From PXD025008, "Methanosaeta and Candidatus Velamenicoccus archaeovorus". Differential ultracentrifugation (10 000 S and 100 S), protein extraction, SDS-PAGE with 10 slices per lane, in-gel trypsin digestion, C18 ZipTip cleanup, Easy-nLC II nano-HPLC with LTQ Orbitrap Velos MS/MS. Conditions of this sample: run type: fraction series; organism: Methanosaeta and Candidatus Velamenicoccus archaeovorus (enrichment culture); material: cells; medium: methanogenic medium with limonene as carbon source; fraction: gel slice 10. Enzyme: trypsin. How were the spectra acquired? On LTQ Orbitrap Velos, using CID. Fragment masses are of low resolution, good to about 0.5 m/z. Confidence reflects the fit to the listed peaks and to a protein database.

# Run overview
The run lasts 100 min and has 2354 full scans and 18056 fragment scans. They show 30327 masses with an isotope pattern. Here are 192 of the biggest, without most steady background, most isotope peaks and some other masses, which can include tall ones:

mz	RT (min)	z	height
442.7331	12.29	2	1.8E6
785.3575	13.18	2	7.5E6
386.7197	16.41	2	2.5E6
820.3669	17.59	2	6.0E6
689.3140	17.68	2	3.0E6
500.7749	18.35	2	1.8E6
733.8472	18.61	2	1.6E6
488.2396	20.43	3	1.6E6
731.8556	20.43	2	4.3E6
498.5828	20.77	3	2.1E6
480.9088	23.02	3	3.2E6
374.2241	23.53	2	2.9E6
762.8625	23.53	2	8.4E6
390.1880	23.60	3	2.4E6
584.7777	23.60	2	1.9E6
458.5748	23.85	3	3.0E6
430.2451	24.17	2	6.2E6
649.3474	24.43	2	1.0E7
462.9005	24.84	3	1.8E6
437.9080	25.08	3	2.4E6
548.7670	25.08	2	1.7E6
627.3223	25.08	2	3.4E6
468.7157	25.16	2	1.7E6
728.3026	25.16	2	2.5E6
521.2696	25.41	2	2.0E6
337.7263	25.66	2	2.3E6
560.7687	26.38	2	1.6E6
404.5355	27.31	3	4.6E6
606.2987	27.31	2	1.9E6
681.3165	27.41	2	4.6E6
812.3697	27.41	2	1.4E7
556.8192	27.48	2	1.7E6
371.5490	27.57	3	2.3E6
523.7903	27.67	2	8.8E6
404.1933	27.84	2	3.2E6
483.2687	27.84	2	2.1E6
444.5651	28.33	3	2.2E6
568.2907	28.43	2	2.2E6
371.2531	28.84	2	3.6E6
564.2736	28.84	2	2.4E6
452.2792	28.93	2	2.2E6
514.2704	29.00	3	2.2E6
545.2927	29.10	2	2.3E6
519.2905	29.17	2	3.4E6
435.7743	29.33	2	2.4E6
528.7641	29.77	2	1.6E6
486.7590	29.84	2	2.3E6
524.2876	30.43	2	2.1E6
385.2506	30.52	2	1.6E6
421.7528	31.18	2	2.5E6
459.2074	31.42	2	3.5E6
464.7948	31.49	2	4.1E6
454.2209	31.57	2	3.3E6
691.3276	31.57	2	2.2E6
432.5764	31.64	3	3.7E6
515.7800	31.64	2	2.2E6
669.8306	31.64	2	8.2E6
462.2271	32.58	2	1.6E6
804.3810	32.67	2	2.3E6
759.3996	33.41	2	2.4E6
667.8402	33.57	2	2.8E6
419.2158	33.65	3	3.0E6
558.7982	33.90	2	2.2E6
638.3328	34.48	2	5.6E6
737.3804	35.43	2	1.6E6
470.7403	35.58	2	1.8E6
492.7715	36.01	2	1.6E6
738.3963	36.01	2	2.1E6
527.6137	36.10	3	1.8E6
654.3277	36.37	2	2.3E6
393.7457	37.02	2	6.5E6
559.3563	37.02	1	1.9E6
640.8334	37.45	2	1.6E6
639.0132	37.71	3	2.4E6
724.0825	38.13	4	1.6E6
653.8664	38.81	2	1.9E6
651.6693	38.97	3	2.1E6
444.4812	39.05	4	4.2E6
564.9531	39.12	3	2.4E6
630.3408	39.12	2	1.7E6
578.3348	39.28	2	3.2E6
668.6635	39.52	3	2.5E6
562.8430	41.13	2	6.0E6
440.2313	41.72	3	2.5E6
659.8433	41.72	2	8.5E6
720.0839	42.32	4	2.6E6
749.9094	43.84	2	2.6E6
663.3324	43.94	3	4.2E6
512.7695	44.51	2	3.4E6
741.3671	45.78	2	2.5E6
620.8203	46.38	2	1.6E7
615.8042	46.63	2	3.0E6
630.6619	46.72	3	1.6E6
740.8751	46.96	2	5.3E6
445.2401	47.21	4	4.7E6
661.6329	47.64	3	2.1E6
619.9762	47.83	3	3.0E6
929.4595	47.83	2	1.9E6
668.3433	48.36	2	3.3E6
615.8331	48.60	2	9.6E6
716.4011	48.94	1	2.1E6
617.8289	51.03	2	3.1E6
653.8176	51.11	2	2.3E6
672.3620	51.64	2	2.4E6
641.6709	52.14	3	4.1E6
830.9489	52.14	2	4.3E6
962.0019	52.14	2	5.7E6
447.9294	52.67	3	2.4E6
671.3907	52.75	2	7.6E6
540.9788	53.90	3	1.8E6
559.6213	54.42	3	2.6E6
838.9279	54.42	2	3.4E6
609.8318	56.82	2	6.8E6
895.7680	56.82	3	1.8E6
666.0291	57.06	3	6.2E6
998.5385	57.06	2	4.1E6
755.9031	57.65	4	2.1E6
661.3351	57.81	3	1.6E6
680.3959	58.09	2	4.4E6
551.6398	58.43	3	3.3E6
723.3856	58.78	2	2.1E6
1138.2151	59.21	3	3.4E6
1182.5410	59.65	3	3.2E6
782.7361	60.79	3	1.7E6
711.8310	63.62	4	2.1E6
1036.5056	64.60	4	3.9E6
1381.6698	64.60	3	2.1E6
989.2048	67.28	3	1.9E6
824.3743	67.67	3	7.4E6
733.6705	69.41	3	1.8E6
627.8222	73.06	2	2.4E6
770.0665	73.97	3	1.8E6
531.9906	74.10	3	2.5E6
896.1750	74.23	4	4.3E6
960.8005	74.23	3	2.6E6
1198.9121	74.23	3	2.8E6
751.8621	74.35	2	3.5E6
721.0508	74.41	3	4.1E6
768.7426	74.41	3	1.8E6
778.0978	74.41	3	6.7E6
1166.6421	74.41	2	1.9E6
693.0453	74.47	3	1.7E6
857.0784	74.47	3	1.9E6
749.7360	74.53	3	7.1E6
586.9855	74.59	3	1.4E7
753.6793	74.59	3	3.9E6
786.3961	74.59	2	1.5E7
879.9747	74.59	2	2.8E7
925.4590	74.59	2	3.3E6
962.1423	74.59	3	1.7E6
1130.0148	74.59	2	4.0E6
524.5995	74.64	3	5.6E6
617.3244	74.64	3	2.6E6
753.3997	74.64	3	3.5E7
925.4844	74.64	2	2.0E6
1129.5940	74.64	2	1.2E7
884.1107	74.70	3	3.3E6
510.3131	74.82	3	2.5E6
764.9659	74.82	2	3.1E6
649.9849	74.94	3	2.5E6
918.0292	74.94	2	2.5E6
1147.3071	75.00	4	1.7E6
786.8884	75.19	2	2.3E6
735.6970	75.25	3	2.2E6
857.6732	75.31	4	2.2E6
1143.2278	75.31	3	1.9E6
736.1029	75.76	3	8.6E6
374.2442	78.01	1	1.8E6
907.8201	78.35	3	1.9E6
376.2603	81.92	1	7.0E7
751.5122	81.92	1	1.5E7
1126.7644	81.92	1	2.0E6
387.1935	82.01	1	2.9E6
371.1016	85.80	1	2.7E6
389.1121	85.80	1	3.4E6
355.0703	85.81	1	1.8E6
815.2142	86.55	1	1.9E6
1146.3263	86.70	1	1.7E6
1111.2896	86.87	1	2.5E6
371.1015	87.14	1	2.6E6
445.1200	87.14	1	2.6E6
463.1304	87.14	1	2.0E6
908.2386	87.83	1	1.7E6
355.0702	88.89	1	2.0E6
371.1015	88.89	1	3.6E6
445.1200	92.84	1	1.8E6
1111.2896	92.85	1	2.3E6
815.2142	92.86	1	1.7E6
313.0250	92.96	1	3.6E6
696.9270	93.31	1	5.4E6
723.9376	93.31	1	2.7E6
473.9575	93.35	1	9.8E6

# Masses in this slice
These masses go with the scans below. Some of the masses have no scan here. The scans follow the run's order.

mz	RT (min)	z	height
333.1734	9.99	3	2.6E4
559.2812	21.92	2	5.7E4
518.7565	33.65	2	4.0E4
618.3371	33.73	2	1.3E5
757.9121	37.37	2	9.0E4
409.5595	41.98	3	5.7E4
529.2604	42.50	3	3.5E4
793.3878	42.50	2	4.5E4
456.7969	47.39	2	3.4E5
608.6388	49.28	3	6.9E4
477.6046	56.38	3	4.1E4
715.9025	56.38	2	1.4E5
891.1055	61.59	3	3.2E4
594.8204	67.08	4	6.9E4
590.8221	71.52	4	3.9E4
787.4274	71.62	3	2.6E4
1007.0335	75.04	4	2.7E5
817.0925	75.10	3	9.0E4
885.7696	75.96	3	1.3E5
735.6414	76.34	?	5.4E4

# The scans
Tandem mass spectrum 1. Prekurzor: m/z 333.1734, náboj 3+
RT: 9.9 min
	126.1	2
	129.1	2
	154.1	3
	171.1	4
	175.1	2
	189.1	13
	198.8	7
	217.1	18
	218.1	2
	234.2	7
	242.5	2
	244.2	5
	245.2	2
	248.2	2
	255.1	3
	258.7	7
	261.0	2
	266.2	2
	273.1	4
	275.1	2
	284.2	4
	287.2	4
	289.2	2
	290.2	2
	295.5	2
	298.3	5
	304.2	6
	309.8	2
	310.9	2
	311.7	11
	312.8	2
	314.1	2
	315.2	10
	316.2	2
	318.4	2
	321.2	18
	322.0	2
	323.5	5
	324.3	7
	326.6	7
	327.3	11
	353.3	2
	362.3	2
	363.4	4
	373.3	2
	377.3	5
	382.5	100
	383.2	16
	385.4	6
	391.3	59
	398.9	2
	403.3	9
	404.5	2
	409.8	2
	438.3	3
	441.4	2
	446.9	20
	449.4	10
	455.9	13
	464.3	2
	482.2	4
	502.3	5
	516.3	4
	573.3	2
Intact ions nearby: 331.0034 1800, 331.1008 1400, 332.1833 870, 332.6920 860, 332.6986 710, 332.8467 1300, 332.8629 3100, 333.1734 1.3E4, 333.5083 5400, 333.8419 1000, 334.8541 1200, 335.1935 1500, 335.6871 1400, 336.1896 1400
Annotation: 391.3: y6²⁺; 446.9: y7-H2O²⁺; 217.1: b2; 189.1: a2; 455.9: y7²⁺; 403.3: y3; 258.7: y4²⁺; 304.2: y2; 482.2: b4; 516.3: y4; 404.5: y3 M+1
Peptide matches:
- SEQHIVER, probability 99%

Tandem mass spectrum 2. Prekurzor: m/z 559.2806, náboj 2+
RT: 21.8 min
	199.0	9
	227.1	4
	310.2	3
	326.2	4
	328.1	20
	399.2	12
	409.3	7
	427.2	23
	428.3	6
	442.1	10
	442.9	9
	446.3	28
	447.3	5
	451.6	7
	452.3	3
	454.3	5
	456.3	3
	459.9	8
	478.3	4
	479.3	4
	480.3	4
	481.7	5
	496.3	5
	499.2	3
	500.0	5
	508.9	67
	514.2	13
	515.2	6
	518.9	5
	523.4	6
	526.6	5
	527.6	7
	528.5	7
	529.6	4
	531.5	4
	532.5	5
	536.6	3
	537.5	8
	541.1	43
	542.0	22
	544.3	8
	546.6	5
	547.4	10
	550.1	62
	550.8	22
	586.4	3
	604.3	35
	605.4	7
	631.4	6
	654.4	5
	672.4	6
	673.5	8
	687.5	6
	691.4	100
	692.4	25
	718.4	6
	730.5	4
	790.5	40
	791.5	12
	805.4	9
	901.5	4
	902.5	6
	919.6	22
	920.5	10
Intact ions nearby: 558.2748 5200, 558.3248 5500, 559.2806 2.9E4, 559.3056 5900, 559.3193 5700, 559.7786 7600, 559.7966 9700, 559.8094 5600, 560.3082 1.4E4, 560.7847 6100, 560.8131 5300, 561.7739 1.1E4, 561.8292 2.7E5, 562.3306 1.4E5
Annotation: no assignments
Peptide matches: unknown

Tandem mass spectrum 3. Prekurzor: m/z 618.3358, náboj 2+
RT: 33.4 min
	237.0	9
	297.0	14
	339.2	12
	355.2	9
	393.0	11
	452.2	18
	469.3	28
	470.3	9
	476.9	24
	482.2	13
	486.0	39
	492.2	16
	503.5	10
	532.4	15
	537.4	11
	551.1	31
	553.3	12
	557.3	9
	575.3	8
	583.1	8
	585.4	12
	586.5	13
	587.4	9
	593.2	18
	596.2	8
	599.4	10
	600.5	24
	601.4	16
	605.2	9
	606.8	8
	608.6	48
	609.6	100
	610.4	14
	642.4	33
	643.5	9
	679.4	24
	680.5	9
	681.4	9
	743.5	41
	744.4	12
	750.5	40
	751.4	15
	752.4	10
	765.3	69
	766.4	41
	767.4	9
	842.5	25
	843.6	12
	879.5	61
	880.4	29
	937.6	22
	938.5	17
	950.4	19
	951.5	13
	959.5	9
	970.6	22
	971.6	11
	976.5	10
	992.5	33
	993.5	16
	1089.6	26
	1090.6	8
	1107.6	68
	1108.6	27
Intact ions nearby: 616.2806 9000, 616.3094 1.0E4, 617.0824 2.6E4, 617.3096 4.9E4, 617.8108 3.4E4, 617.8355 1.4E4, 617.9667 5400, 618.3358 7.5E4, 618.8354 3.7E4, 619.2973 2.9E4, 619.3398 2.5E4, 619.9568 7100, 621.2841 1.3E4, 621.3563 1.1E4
Annotation: no assignments
Peptide matches: no peptide assigned

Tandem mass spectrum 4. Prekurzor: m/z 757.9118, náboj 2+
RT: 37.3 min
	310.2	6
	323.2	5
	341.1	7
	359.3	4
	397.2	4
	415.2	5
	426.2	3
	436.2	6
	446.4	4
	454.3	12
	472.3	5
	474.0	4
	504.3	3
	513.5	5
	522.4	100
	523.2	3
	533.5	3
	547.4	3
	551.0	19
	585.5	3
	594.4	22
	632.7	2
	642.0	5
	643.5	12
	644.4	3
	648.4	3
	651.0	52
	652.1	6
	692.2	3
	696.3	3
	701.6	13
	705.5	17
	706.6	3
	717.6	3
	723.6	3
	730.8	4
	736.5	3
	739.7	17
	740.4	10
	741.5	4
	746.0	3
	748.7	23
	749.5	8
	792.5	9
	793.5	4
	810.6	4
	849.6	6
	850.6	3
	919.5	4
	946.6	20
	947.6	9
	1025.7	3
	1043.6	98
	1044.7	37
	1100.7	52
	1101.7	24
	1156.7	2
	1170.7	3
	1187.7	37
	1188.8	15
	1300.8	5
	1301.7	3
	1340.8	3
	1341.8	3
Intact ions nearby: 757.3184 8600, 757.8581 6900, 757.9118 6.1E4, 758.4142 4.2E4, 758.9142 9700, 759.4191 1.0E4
Annotation: 522.4: y11²⁺; 1043.6: y11; 651.0: y14²⁺; 1100.7: y12; 1044.7: y11 M+1; 1187.7: y13; 1101.7: y12 M+1; 594.4: y13²⁺; 946.6: y10; 551.0: y12²⁺; 705.5: y7; 1188.8: y13 M+1; 701.6: y15²⁺; 454.3: b5-H2O; 947.6: y10 M+1; 792.5: y8; 310.2: b3-H2O; 472.3: b5; 1300.8: y14; 359.3: y3; 446.4: y4; 810.6: b9; 474.0: y10²⁺; 793.5: y8 M+1; 723.6: b8; 1025.7: y11-H2O; 706.6: y7 M+1; 1170.7: y13-NH3; 1301.7: y14 M+1; 547.4: y5; 1341.8: b15 M+1; 1340.8: b15; 1156.7: b13
Peptide matches:
- ITISGPPGSGTTSLAR, probability 99%

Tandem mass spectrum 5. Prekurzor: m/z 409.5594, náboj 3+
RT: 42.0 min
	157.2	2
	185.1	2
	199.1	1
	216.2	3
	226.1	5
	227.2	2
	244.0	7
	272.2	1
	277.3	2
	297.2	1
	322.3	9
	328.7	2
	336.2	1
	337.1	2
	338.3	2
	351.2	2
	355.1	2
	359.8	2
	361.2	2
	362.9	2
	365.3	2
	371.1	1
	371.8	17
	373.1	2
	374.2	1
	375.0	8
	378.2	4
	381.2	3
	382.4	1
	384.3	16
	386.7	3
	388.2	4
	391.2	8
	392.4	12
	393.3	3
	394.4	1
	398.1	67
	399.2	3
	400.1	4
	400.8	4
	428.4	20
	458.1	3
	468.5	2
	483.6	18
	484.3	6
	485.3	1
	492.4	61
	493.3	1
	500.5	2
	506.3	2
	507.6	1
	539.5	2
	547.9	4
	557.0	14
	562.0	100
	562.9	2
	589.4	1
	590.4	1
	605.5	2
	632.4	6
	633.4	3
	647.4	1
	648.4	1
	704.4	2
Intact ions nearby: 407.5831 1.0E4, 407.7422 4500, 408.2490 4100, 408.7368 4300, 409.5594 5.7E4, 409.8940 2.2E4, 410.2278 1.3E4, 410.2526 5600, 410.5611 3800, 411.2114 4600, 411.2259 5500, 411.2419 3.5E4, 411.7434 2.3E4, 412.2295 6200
Annotation: 492.4: y8²⁺; 428.4: y7²⁺; 371.8: y6²⁺ or y9³⁺; 557.0: y9²⁺; 322.3: y2 or y5²⁺; 244.0: b2; 226.1: b2-H2O; 216.2: a2; 506.3: y4
Peptide matches:
- NEQLVHLAFR, probability 99%

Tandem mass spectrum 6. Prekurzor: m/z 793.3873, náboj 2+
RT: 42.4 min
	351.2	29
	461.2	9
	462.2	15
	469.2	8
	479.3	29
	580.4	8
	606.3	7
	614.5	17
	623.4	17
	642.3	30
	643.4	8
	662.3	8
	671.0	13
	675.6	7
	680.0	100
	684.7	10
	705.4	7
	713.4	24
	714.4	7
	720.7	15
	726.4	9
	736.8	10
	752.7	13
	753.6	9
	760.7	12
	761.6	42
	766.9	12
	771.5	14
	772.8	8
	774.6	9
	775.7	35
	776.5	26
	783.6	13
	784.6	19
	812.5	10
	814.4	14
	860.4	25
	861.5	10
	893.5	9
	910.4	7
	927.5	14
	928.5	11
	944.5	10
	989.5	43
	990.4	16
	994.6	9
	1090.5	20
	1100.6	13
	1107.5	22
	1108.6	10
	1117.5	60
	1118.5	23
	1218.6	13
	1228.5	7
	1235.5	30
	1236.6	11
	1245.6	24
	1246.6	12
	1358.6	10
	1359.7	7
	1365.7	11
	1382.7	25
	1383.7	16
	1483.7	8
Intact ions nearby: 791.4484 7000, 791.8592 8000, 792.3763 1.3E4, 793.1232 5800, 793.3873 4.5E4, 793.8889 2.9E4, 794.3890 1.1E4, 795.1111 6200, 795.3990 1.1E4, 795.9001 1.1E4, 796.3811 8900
Annotation: 680.0: y11²⁺; 1117.5: y9; 989.5: y8; 642.3: y5; 1235.5: b10; 479.3: y4; 351.2: y3; 860.4: y7; 1382.7: b11; 1245.6: y10; 713.4: y6; 1118.5: y9 M+1; 1107.5: b9; 1090.5: b9-NH3; 784.6: precursor-H2O²⁺; 623.4: y10²⁺; 1383.7: b11 M+1; 990.4: y8 M+1; 462.2: y4-NH3; 927.5: b8-NH3; 1218.6: b10-NH3; 1246.6: y10 M+1; 1236.6: b10 M+1; 928.5: b8-NH3 M+1; 1365.7: b11-NH3; 1108.6: b9 M+1; 861.5: y7 M+1; 944.5: b8; 1358.6: y11; 736.8: y12²⁺; 461.2: y4-H2O; 726.4: b6; 469.2: b4; 580.4: b5-NH3; 643.4: y5 M+1; 1359.7: y11 M+1; 714.4: y6 M+1; 1228.5: y10-NH3
Peptide matches:
- LNLQQEM[Oxidation]AYQFGK, probability 99%

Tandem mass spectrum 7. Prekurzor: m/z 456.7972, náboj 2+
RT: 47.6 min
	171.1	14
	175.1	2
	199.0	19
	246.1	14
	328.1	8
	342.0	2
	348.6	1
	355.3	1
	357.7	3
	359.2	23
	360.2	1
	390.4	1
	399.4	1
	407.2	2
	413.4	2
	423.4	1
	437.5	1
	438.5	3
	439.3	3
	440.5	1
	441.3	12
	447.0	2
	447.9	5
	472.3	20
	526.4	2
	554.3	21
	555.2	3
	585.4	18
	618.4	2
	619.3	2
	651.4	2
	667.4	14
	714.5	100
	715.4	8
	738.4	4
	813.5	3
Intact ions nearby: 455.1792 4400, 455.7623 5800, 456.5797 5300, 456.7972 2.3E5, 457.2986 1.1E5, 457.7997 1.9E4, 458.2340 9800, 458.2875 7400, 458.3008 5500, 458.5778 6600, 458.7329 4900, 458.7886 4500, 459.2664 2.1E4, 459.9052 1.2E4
Annotation: 714.5: y6; 359.2: y3; 554.3: b5; 472.3: y4; 199.0: b2; 585.4: y5; 171.1: a2; 246.1: y2; 667.4: b6; 441.3: b4; 328.1: b3; 715.4: y6 M+1; 447.9: precursor-H2O²⁺; 738.4: b7; 357.7: y6²⁺; 813.5: y7; 555.2: b5 M+1; 175.1: y1; 360.2: y3 M+1
Peptide matches:
- VVELLLAR, probability 99%

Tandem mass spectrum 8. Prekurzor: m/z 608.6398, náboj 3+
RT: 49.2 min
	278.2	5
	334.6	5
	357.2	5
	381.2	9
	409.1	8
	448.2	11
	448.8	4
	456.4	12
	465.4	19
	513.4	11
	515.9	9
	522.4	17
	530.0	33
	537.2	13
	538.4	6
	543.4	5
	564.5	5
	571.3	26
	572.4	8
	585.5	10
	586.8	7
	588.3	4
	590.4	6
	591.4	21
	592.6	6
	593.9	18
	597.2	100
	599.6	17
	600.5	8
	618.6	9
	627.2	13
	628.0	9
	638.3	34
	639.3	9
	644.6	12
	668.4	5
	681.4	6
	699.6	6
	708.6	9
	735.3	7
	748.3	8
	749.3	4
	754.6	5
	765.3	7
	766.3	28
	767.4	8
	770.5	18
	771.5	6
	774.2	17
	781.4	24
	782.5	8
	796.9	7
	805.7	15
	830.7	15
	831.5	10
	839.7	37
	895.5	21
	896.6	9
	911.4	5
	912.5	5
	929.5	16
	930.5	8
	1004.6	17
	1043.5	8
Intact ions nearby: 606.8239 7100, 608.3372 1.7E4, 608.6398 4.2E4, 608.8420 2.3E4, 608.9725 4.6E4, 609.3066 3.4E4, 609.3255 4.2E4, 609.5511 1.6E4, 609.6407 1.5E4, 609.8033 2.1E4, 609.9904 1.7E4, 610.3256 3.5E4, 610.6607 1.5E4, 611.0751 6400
Annotation: 839.7: b14²⁺; 638.3: y5; 530.0: b9²⁺; 766.3: y6; 571.3: b5; 781.4: b7; 895.5: b8; 465.4: y7²⁺; 593.9: b10²⁺; 774.2: b13²⁺; 522.4: y8²⁺; 929.5: y7; 805.7: y13²⁺; 627.2: y10²⁺; 537.2: y4; 644.6: b11²⁺; 456.4: y7-H2O²⁺; 448.2: b8²⁺; 708.6: b12²⁺; 896.6: b8 M+1; 639.3: y5 M+1; 1043.5: y8; 782.5: b7 M+1; 930.5: y7 M+1; 409.1: y3; 767.4: y6 M+1; 748.3: y6-H2O; 572.4: b5 M+1; 538.4: y4 M+1; 334.6: b6²⁺; 668.4: b6; 278.2: y2; 911.4: y7-H2O
Peptide matches:
- DVKDLPLNYQTQMMK, probability 99%

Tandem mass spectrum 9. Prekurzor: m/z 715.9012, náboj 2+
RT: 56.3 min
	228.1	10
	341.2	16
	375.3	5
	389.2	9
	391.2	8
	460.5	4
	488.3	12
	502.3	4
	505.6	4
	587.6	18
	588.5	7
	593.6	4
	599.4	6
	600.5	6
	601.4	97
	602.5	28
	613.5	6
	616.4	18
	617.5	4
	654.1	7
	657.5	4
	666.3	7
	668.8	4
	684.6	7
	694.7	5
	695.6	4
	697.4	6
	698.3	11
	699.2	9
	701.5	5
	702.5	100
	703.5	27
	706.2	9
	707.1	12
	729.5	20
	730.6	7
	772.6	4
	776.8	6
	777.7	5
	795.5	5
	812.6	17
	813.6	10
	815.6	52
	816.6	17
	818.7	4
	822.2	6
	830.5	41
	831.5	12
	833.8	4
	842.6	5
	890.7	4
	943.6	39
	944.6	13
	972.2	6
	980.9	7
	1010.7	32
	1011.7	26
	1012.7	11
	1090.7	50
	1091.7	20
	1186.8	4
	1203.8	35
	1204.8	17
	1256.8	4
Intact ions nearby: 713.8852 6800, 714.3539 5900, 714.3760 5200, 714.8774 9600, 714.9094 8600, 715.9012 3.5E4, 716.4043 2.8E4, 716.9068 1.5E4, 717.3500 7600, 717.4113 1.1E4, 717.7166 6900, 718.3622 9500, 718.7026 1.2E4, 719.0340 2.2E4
Annotation: 702.5: y6; 601.4: y5; 815.6: y7; 1090.7: y9; 830.5: b7; 943.6: y8; 1203.8: y10; 602.5: y5 M+1; 703.5: y6 M+1; 729.5: b6; 1091.7: y9 M+1; 616.4: b5; 1204.8: y10 M+1; 816.6: y7 M+1; 812.6: b7-H2O; 341.2: b3; 944.6: y8 M+1; 488.3: b4; 831.5: b7 M+1; 707.1: precursor-H2O²⁺; 684.6: y6-H2O; 730.6: b6 M+1; 599.4: b5-NH3; 375.3: y3; 701.5: a6; 1256.8: b11; 1186.8: y10-NH3; 617.5: b5 M+1; 460.5: a4
Peptide matches:
- VQIFQITPESIR, probability 99%

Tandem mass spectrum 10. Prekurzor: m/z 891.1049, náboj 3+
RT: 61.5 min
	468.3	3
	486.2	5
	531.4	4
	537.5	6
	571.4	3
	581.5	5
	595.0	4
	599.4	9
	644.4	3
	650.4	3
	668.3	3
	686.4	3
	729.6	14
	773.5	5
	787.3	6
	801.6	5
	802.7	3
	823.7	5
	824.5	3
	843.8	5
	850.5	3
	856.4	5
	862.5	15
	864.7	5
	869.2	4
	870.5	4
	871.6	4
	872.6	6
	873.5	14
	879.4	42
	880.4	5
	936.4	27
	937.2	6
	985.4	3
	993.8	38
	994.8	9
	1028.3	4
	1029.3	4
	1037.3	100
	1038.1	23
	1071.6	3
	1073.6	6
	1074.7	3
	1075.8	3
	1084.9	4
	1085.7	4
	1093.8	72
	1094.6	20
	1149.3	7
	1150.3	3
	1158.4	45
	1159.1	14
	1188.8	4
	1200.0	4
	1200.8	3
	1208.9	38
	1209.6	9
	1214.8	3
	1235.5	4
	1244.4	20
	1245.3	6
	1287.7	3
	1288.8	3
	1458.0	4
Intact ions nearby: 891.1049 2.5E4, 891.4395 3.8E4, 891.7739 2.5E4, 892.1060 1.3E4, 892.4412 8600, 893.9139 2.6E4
Annotation: 1037.3: y19²⁺; 1093.8: y20²⁺; 1158.4: y21²⁺; 1208.9: y22²⁺; 993.8: y18²⁺; 936.4: y17²⁺; 1244.4: y23²⁺; 862.5: y24³⁺; 729.6: y13²⁺ or y20³⁺; 599.4: b6; 1073.6: y9; 787.3: y14²⁺; 872.6: b9; 581.5: b6-H2O; 486.2: b5; 801.6: b8; 773.5: y6; 843.8: y15²⁺; 1458.0: y13; 1188.8: y10; 531.4: y4; 870.5: y7-H2O; 1287.7: y11; 1214.8: b12; 468.3: b5-H2O; 1288.8: y11 M+1; 1074.7: y9 M+1; 802.7: b8 M+1; 686.4: b7
Peptide matches:
- SPATELSDANLDGIVDGKDIEQVER, probability 99%

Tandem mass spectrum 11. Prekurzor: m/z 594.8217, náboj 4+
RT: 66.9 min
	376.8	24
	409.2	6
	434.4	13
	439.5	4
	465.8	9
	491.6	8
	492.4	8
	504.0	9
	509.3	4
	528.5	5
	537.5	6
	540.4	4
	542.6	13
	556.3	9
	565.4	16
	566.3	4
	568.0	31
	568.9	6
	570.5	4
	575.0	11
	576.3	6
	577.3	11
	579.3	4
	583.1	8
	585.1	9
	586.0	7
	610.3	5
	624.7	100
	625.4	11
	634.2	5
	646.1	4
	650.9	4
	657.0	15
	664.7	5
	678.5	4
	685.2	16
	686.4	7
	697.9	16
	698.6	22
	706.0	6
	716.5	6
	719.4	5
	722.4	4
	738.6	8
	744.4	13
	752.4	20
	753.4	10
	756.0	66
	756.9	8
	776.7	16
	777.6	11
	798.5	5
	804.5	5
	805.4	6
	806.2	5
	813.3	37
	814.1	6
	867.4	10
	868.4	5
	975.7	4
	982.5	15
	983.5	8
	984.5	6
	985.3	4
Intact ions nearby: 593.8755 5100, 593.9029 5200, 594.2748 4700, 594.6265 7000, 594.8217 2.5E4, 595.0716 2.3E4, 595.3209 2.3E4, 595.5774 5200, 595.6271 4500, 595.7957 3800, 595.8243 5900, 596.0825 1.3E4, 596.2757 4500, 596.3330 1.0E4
Annotation: 624.7: b12²⁺; 813.3: b15²⁺; 568.0: b11²⁺; 376.8: y6²⁺; 752.4: y6; 565.4: y9²⁺; 697.9: b13²⁺; 657.0: b18³⁺; 982.5: y8; 434.4: y7²⁺; 542.6: b15³⁺; 744.4: b20³⁺; 575.0: b16³⁺; 867.4: y7; 753.4: y6 M+1; 556.3: y4; 465.8: b13³⁺; 983.5: y8 M+1; 409.2: y3; 868.4: y7 M+1
Peptide matches:
- AKRPLLVVGAELFDDPVM[Oxidation]FDK, probability 99%

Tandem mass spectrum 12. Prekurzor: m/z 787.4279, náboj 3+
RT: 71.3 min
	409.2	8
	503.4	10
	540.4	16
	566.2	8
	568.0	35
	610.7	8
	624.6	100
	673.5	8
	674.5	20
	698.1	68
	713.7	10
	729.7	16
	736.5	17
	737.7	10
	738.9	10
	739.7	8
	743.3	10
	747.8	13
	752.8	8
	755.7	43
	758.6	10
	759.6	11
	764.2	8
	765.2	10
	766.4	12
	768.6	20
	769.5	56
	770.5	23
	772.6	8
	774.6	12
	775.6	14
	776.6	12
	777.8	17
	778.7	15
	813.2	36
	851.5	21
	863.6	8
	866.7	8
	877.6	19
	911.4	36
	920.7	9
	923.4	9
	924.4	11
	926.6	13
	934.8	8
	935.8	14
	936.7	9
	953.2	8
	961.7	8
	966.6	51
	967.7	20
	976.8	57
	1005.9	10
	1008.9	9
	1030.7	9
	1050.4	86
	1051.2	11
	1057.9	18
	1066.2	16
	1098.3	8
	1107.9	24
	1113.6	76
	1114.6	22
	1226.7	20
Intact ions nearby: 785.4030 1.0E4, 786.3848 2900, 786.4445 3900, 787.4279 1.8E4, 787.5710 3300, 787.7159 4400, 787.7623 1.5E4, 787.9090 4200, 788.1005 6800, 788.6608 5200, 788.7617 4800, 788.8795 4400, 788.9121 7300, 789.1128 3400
Against scan 11, the neutral mass is about 16.00 Da lighter. The peaks in common include scan 11's b11²⁺, b12²⁺, b13²⁺, b15²⁺ and y3. Shifted by that mass: scan 11's y4 to 540.4, y6 to 736.5, y7 to 851.5, y8 to 966.6.
Annotation: 624.6: b12²⁺; 1050.4: b19²⁺; 1113.6: y9; 698.1: b13²⁺; 976.8: b18²⁺; 966.6: y8; 755.7: b14²⁺; 813.2: b15²⁺; 911.4: b17²⁺; 568.0: b11²⁺; 1107.9: b20²⁺; 1114.6: y9 M+1; 851.5: y7; 967.7: y8 M+1; 1226.7: y10; 877.6: b8; 736.5: y6; 540.4: y4; 503.4: b10²⁺; 409.2: y3; 934.8: b9
Peptide matches:
- AKRPLLVVGAELFDDPVMFDK, probability 99%

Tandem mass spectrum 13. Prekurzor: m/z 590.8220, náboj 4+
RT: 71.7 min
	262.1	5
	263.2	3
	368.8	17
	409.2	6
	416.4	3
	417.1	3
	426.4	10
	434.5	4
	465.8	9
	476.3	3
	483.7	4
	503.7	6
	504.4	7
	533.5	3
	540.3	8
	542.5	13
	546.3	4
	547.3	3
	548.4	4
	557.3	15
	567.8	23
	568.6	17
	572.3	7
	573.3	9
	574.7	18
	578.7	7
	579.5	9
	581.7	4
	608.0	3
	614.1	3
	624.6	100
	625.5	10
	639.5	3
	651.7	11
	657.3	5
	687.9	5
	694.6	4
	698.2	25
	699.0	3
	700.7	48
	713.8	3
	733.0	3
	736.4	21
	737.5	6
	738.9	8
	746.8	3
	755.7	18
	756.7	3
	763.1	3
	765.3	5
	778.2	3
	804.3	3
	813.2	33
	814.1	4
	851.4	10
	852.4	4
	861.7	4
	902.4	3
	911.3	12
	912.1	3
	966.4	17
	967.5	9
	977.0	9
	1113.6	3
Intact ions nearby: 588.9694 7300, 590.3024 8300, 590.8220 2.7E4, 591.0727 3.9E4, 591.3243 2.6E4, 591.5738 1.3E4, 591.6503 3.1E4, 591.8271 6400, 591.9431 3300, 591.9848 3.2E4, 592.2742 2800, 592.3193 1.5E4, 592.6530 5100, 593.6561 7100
Same neutral mass as scan 12, at another charge and at about the same time. Recurring here: scan 12's b17²⁺, b18²⁺, y3, y4, y6, y7, y8 and y9.
Annotation: 624.6: b12²⁺; 700.7: b19³⁺; 813.2: b15²⁺; 698.2: b13²⁺; 567.8: b11²⁺; 736.4: y6; 755.7: b14²⁺; 966.4: y8; 368.8: y6²⁺; 557.3: y9²⁺; 542.5: b15³⁺; 911.3: b17²⁺; 651.7: b18³⁺; 851.4: y7; 426.4: y7²⁺; 977.0: b18²⁺; 465.8: b13³⁺; 967.5: y8 M+1; 738.9: b20³⁺; 540.3: y4; 737.5: y6 M+1; 409.2: y3; 262.1: y2; 861.7: b16²⁺; 852.4: y7 M+1; 639.5: y5; 1113.6: y9
Peptide matches:
- AKRPLLVVGAELFDDPVMFDK, probability 99%

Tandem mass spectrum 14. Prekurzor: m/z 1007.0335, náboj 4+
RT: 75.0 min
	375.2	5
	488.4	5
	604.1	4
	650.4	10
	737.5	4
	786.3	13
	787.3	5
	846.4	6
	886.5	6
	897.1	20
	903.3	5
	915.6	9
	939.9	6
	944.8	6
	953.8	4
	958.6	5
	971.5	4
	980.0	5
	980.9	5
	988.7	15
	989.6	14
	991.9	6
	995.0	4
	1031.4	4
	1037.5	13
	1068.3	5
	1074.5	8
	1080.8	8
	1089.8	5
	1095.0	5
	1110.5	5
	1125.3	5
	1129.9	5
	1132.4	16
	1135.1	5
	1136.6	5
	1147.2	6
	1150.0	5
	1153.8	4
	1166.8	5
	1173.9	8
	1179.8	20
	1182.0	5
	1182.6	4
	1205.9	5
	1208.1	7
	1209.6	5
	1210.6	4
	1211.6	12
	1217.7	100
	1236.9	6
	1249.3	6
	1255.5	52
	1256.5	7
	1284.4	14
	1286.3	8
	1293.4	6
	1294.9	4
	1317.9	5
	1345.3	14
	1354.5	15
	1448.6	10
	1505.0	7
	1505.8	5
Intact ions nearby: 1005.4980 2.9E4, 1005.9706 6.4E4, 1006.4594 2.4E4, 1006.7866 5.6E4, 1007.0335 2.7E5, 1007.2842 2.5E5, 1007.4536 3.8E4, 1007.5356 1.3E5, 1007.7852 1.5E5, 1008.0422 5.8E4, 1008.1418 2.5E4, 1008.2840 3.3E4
Annotation: 1217.7: b34³⁺; 1255.5: b35³⁺; 1179.8: b33³⁺; 1132.4: b21²⁺; 1354.5: y25²⁺; 1345.3: y25-H2O²⁺; 1284.4: b36³⁺; 786.3: y7; 1037.5: b29³⁺; 1448.6: b27²⁺; 650.4: b12-H2O²⁺; 915.6: y8; 1505.0: b28²⁺; 1317.9: b12; 958.6: b18²⁺; 787.3: y7 M+1; 488.4: y4; 375.2: y3; 1294.9: b24²⁺
Peptide matches:
- KGSITQFPILTMPGDDITHPIPDLSGYITEGQILISR at M+1, probability 90%

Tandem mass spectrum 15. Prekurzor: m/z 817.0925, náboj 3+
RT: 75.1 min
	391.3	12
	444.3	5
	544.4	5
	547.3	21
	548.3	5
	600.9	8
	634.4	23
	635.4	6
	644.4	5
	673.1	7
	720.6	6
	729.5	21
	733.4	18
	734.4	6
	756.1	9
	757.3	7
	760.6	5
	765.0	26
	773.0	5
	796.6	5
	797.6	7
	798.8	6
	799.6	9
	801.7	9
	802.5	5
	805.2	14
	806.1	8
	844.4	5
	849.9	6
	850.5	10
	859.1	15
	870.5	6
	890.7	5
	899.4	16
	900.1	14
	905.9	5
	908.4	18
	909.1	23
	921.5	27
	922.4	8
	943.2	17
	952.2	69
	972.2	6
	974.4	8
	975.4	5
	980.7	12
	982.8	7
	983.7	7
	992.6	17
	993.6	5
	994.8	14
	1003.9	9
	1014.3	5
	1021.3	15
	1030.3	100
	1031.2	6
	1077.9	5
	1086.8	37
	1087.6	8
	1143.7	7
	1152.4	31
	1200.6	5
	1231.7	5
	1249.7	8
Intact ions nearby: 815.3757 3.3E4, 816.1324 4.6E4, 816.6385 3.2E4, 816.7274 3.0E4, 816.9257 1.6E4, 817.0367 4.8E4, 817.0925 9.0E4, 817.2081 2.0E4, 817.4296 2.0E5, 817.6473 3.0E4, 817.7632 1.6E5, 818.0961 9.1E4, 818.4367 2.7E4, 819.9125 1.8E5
Annotation: 1030.3: b21²⁺; 952.2: b19²⁺; 1086.8: b22²⁺; 1152.4: b23²⁺; 921.5: y9; 765.0: b15²⁺; 634.4: y6; 729.5: b14²⁺; 547.3: y5; 908.4: b18²⁺; 733.4: y7; 943.2: b19-H2O²⁺; 992.6: y10; 859.1: b17²⁺; 980.7: b20²⁺; 391.3: y3; 1003.9: y20²⁺; 756.1: b15-H2O²⁺; 1249.7: y13; 922.4: y9 M+1; 600.9: b11²⁺; 734.4: y7 M+1; 1200.6: b11; 993.6: y10 M+1; 548.3: y5 M+1; 444.3: b4; 890.7: y18²⁺; 644.4: b12²⁺; 1231.7: y13-H2O
Peptide matches:
- DSKIPETMNAISGLATSVSGVLMK, probability 99%

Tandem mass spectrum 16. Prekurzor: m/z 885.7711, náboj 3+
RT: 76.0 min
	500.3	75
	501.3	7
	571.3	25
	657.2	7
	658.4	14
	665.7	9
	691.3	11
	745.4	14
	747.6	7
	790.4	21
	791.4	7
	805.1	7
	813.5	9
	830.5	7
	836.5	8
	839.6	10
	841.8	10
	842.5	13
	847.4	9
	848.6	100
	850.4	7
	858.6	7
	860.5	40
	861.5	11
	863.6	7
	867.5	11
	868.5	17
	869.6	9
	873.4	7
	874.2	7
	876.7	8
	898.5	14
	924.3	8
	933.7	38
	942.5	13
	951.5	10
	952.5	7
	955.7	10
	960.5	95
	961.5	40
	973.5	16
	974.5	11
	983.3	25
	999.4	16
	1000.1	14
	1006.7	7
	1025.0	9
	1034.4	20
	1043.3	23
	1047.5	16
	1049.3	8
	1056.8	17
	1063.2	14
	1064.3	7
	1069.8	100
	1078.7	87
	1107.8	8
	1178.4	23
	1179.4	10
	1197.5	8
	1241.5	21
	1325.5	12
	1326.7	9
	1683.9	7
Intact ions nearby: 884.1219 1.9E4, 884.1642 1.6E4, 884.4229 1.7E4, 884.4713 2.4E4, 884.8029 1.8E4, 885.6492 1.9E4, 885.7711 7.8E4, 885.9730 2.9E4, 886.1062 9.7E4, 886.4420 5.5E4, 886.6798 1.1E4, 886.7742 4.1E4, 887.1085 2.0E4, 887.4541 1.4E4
Annotation: 1069.8: b19-H2O²⁺; 848.6: y15²⁺; 960.5: b8; 1078.7: b19²⁺; 500.3: y4; 860.5: y8; 961.5: b8 M+1; 933.7: y17²⁺; 571.3: y5; 983.3: y18²⁺; 1043.3: b18²⁺; 790.4: b6; 1241.5: b22²⁺; 1056.8: y19²⁺; 999.4: b17²⁺; 973.5: y9; 1047.5: b9; 745.4: y7; 898.5: b15²⁺; 658.4: y6; 942.5: b8-H2O; 1325.5: b11; 691.3: b5; 861.5: y8 M+1; 974.5: y9 M+1; 839.6: y15-H2O²⁺; 841.8: b14²⁺; 847.4: b7; 665.7: y12²⁺; 1326.7: b11 M+1; 791.4: b6 M+1; 501.3: y4 M+1; 747.6: y13²⁺; 805.1: y14²⁺
Peptide matches:
- EIDWFVGISDYPFLIDSSAPEVR, probability 99%

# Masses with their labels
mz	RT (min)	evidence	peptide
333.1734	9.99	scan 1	SEQHIVER
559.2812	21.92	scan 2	unassigned
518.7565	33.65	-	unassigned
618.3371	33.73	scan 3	unassigned
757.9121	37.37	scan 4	ITISGPPGSGTTSLAR
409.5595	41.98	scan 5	NEQLVHLAFR
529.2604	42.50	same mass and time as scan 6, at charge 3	LNLQQEM[Oxidation]AYQFGK
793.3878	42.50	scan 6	LNLQQEM[Oxidation]AYQFGK
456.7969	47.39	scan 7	VVELLLAR
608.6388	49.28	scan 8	DVKDLPLNYQTQMMK
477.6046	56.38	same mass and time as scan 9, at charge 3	VQIFQITPESIR
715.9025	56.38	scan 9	VQIFQITPESIR
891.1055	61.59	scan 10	SPATELSDANLDGIVDGKDIEQVER
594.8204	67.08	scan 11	AKRPLLVVGAELFDDPVM[Oxidation]FDK
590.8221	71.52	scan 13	AKRPLLVVGAELFDDPVMFDK
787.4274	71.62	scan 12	AKRPLLVVGAELFDDPVMFDK
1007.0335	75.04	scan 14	KGSITQFPILTMPGDDITHPIPDLSGYITEGQILISR at M+1
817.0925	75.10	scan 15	DSKIPETMNAISGLATSVSGVLMK
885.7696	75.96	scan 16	EIDWFVGISDYPFLIDSSAPEVR
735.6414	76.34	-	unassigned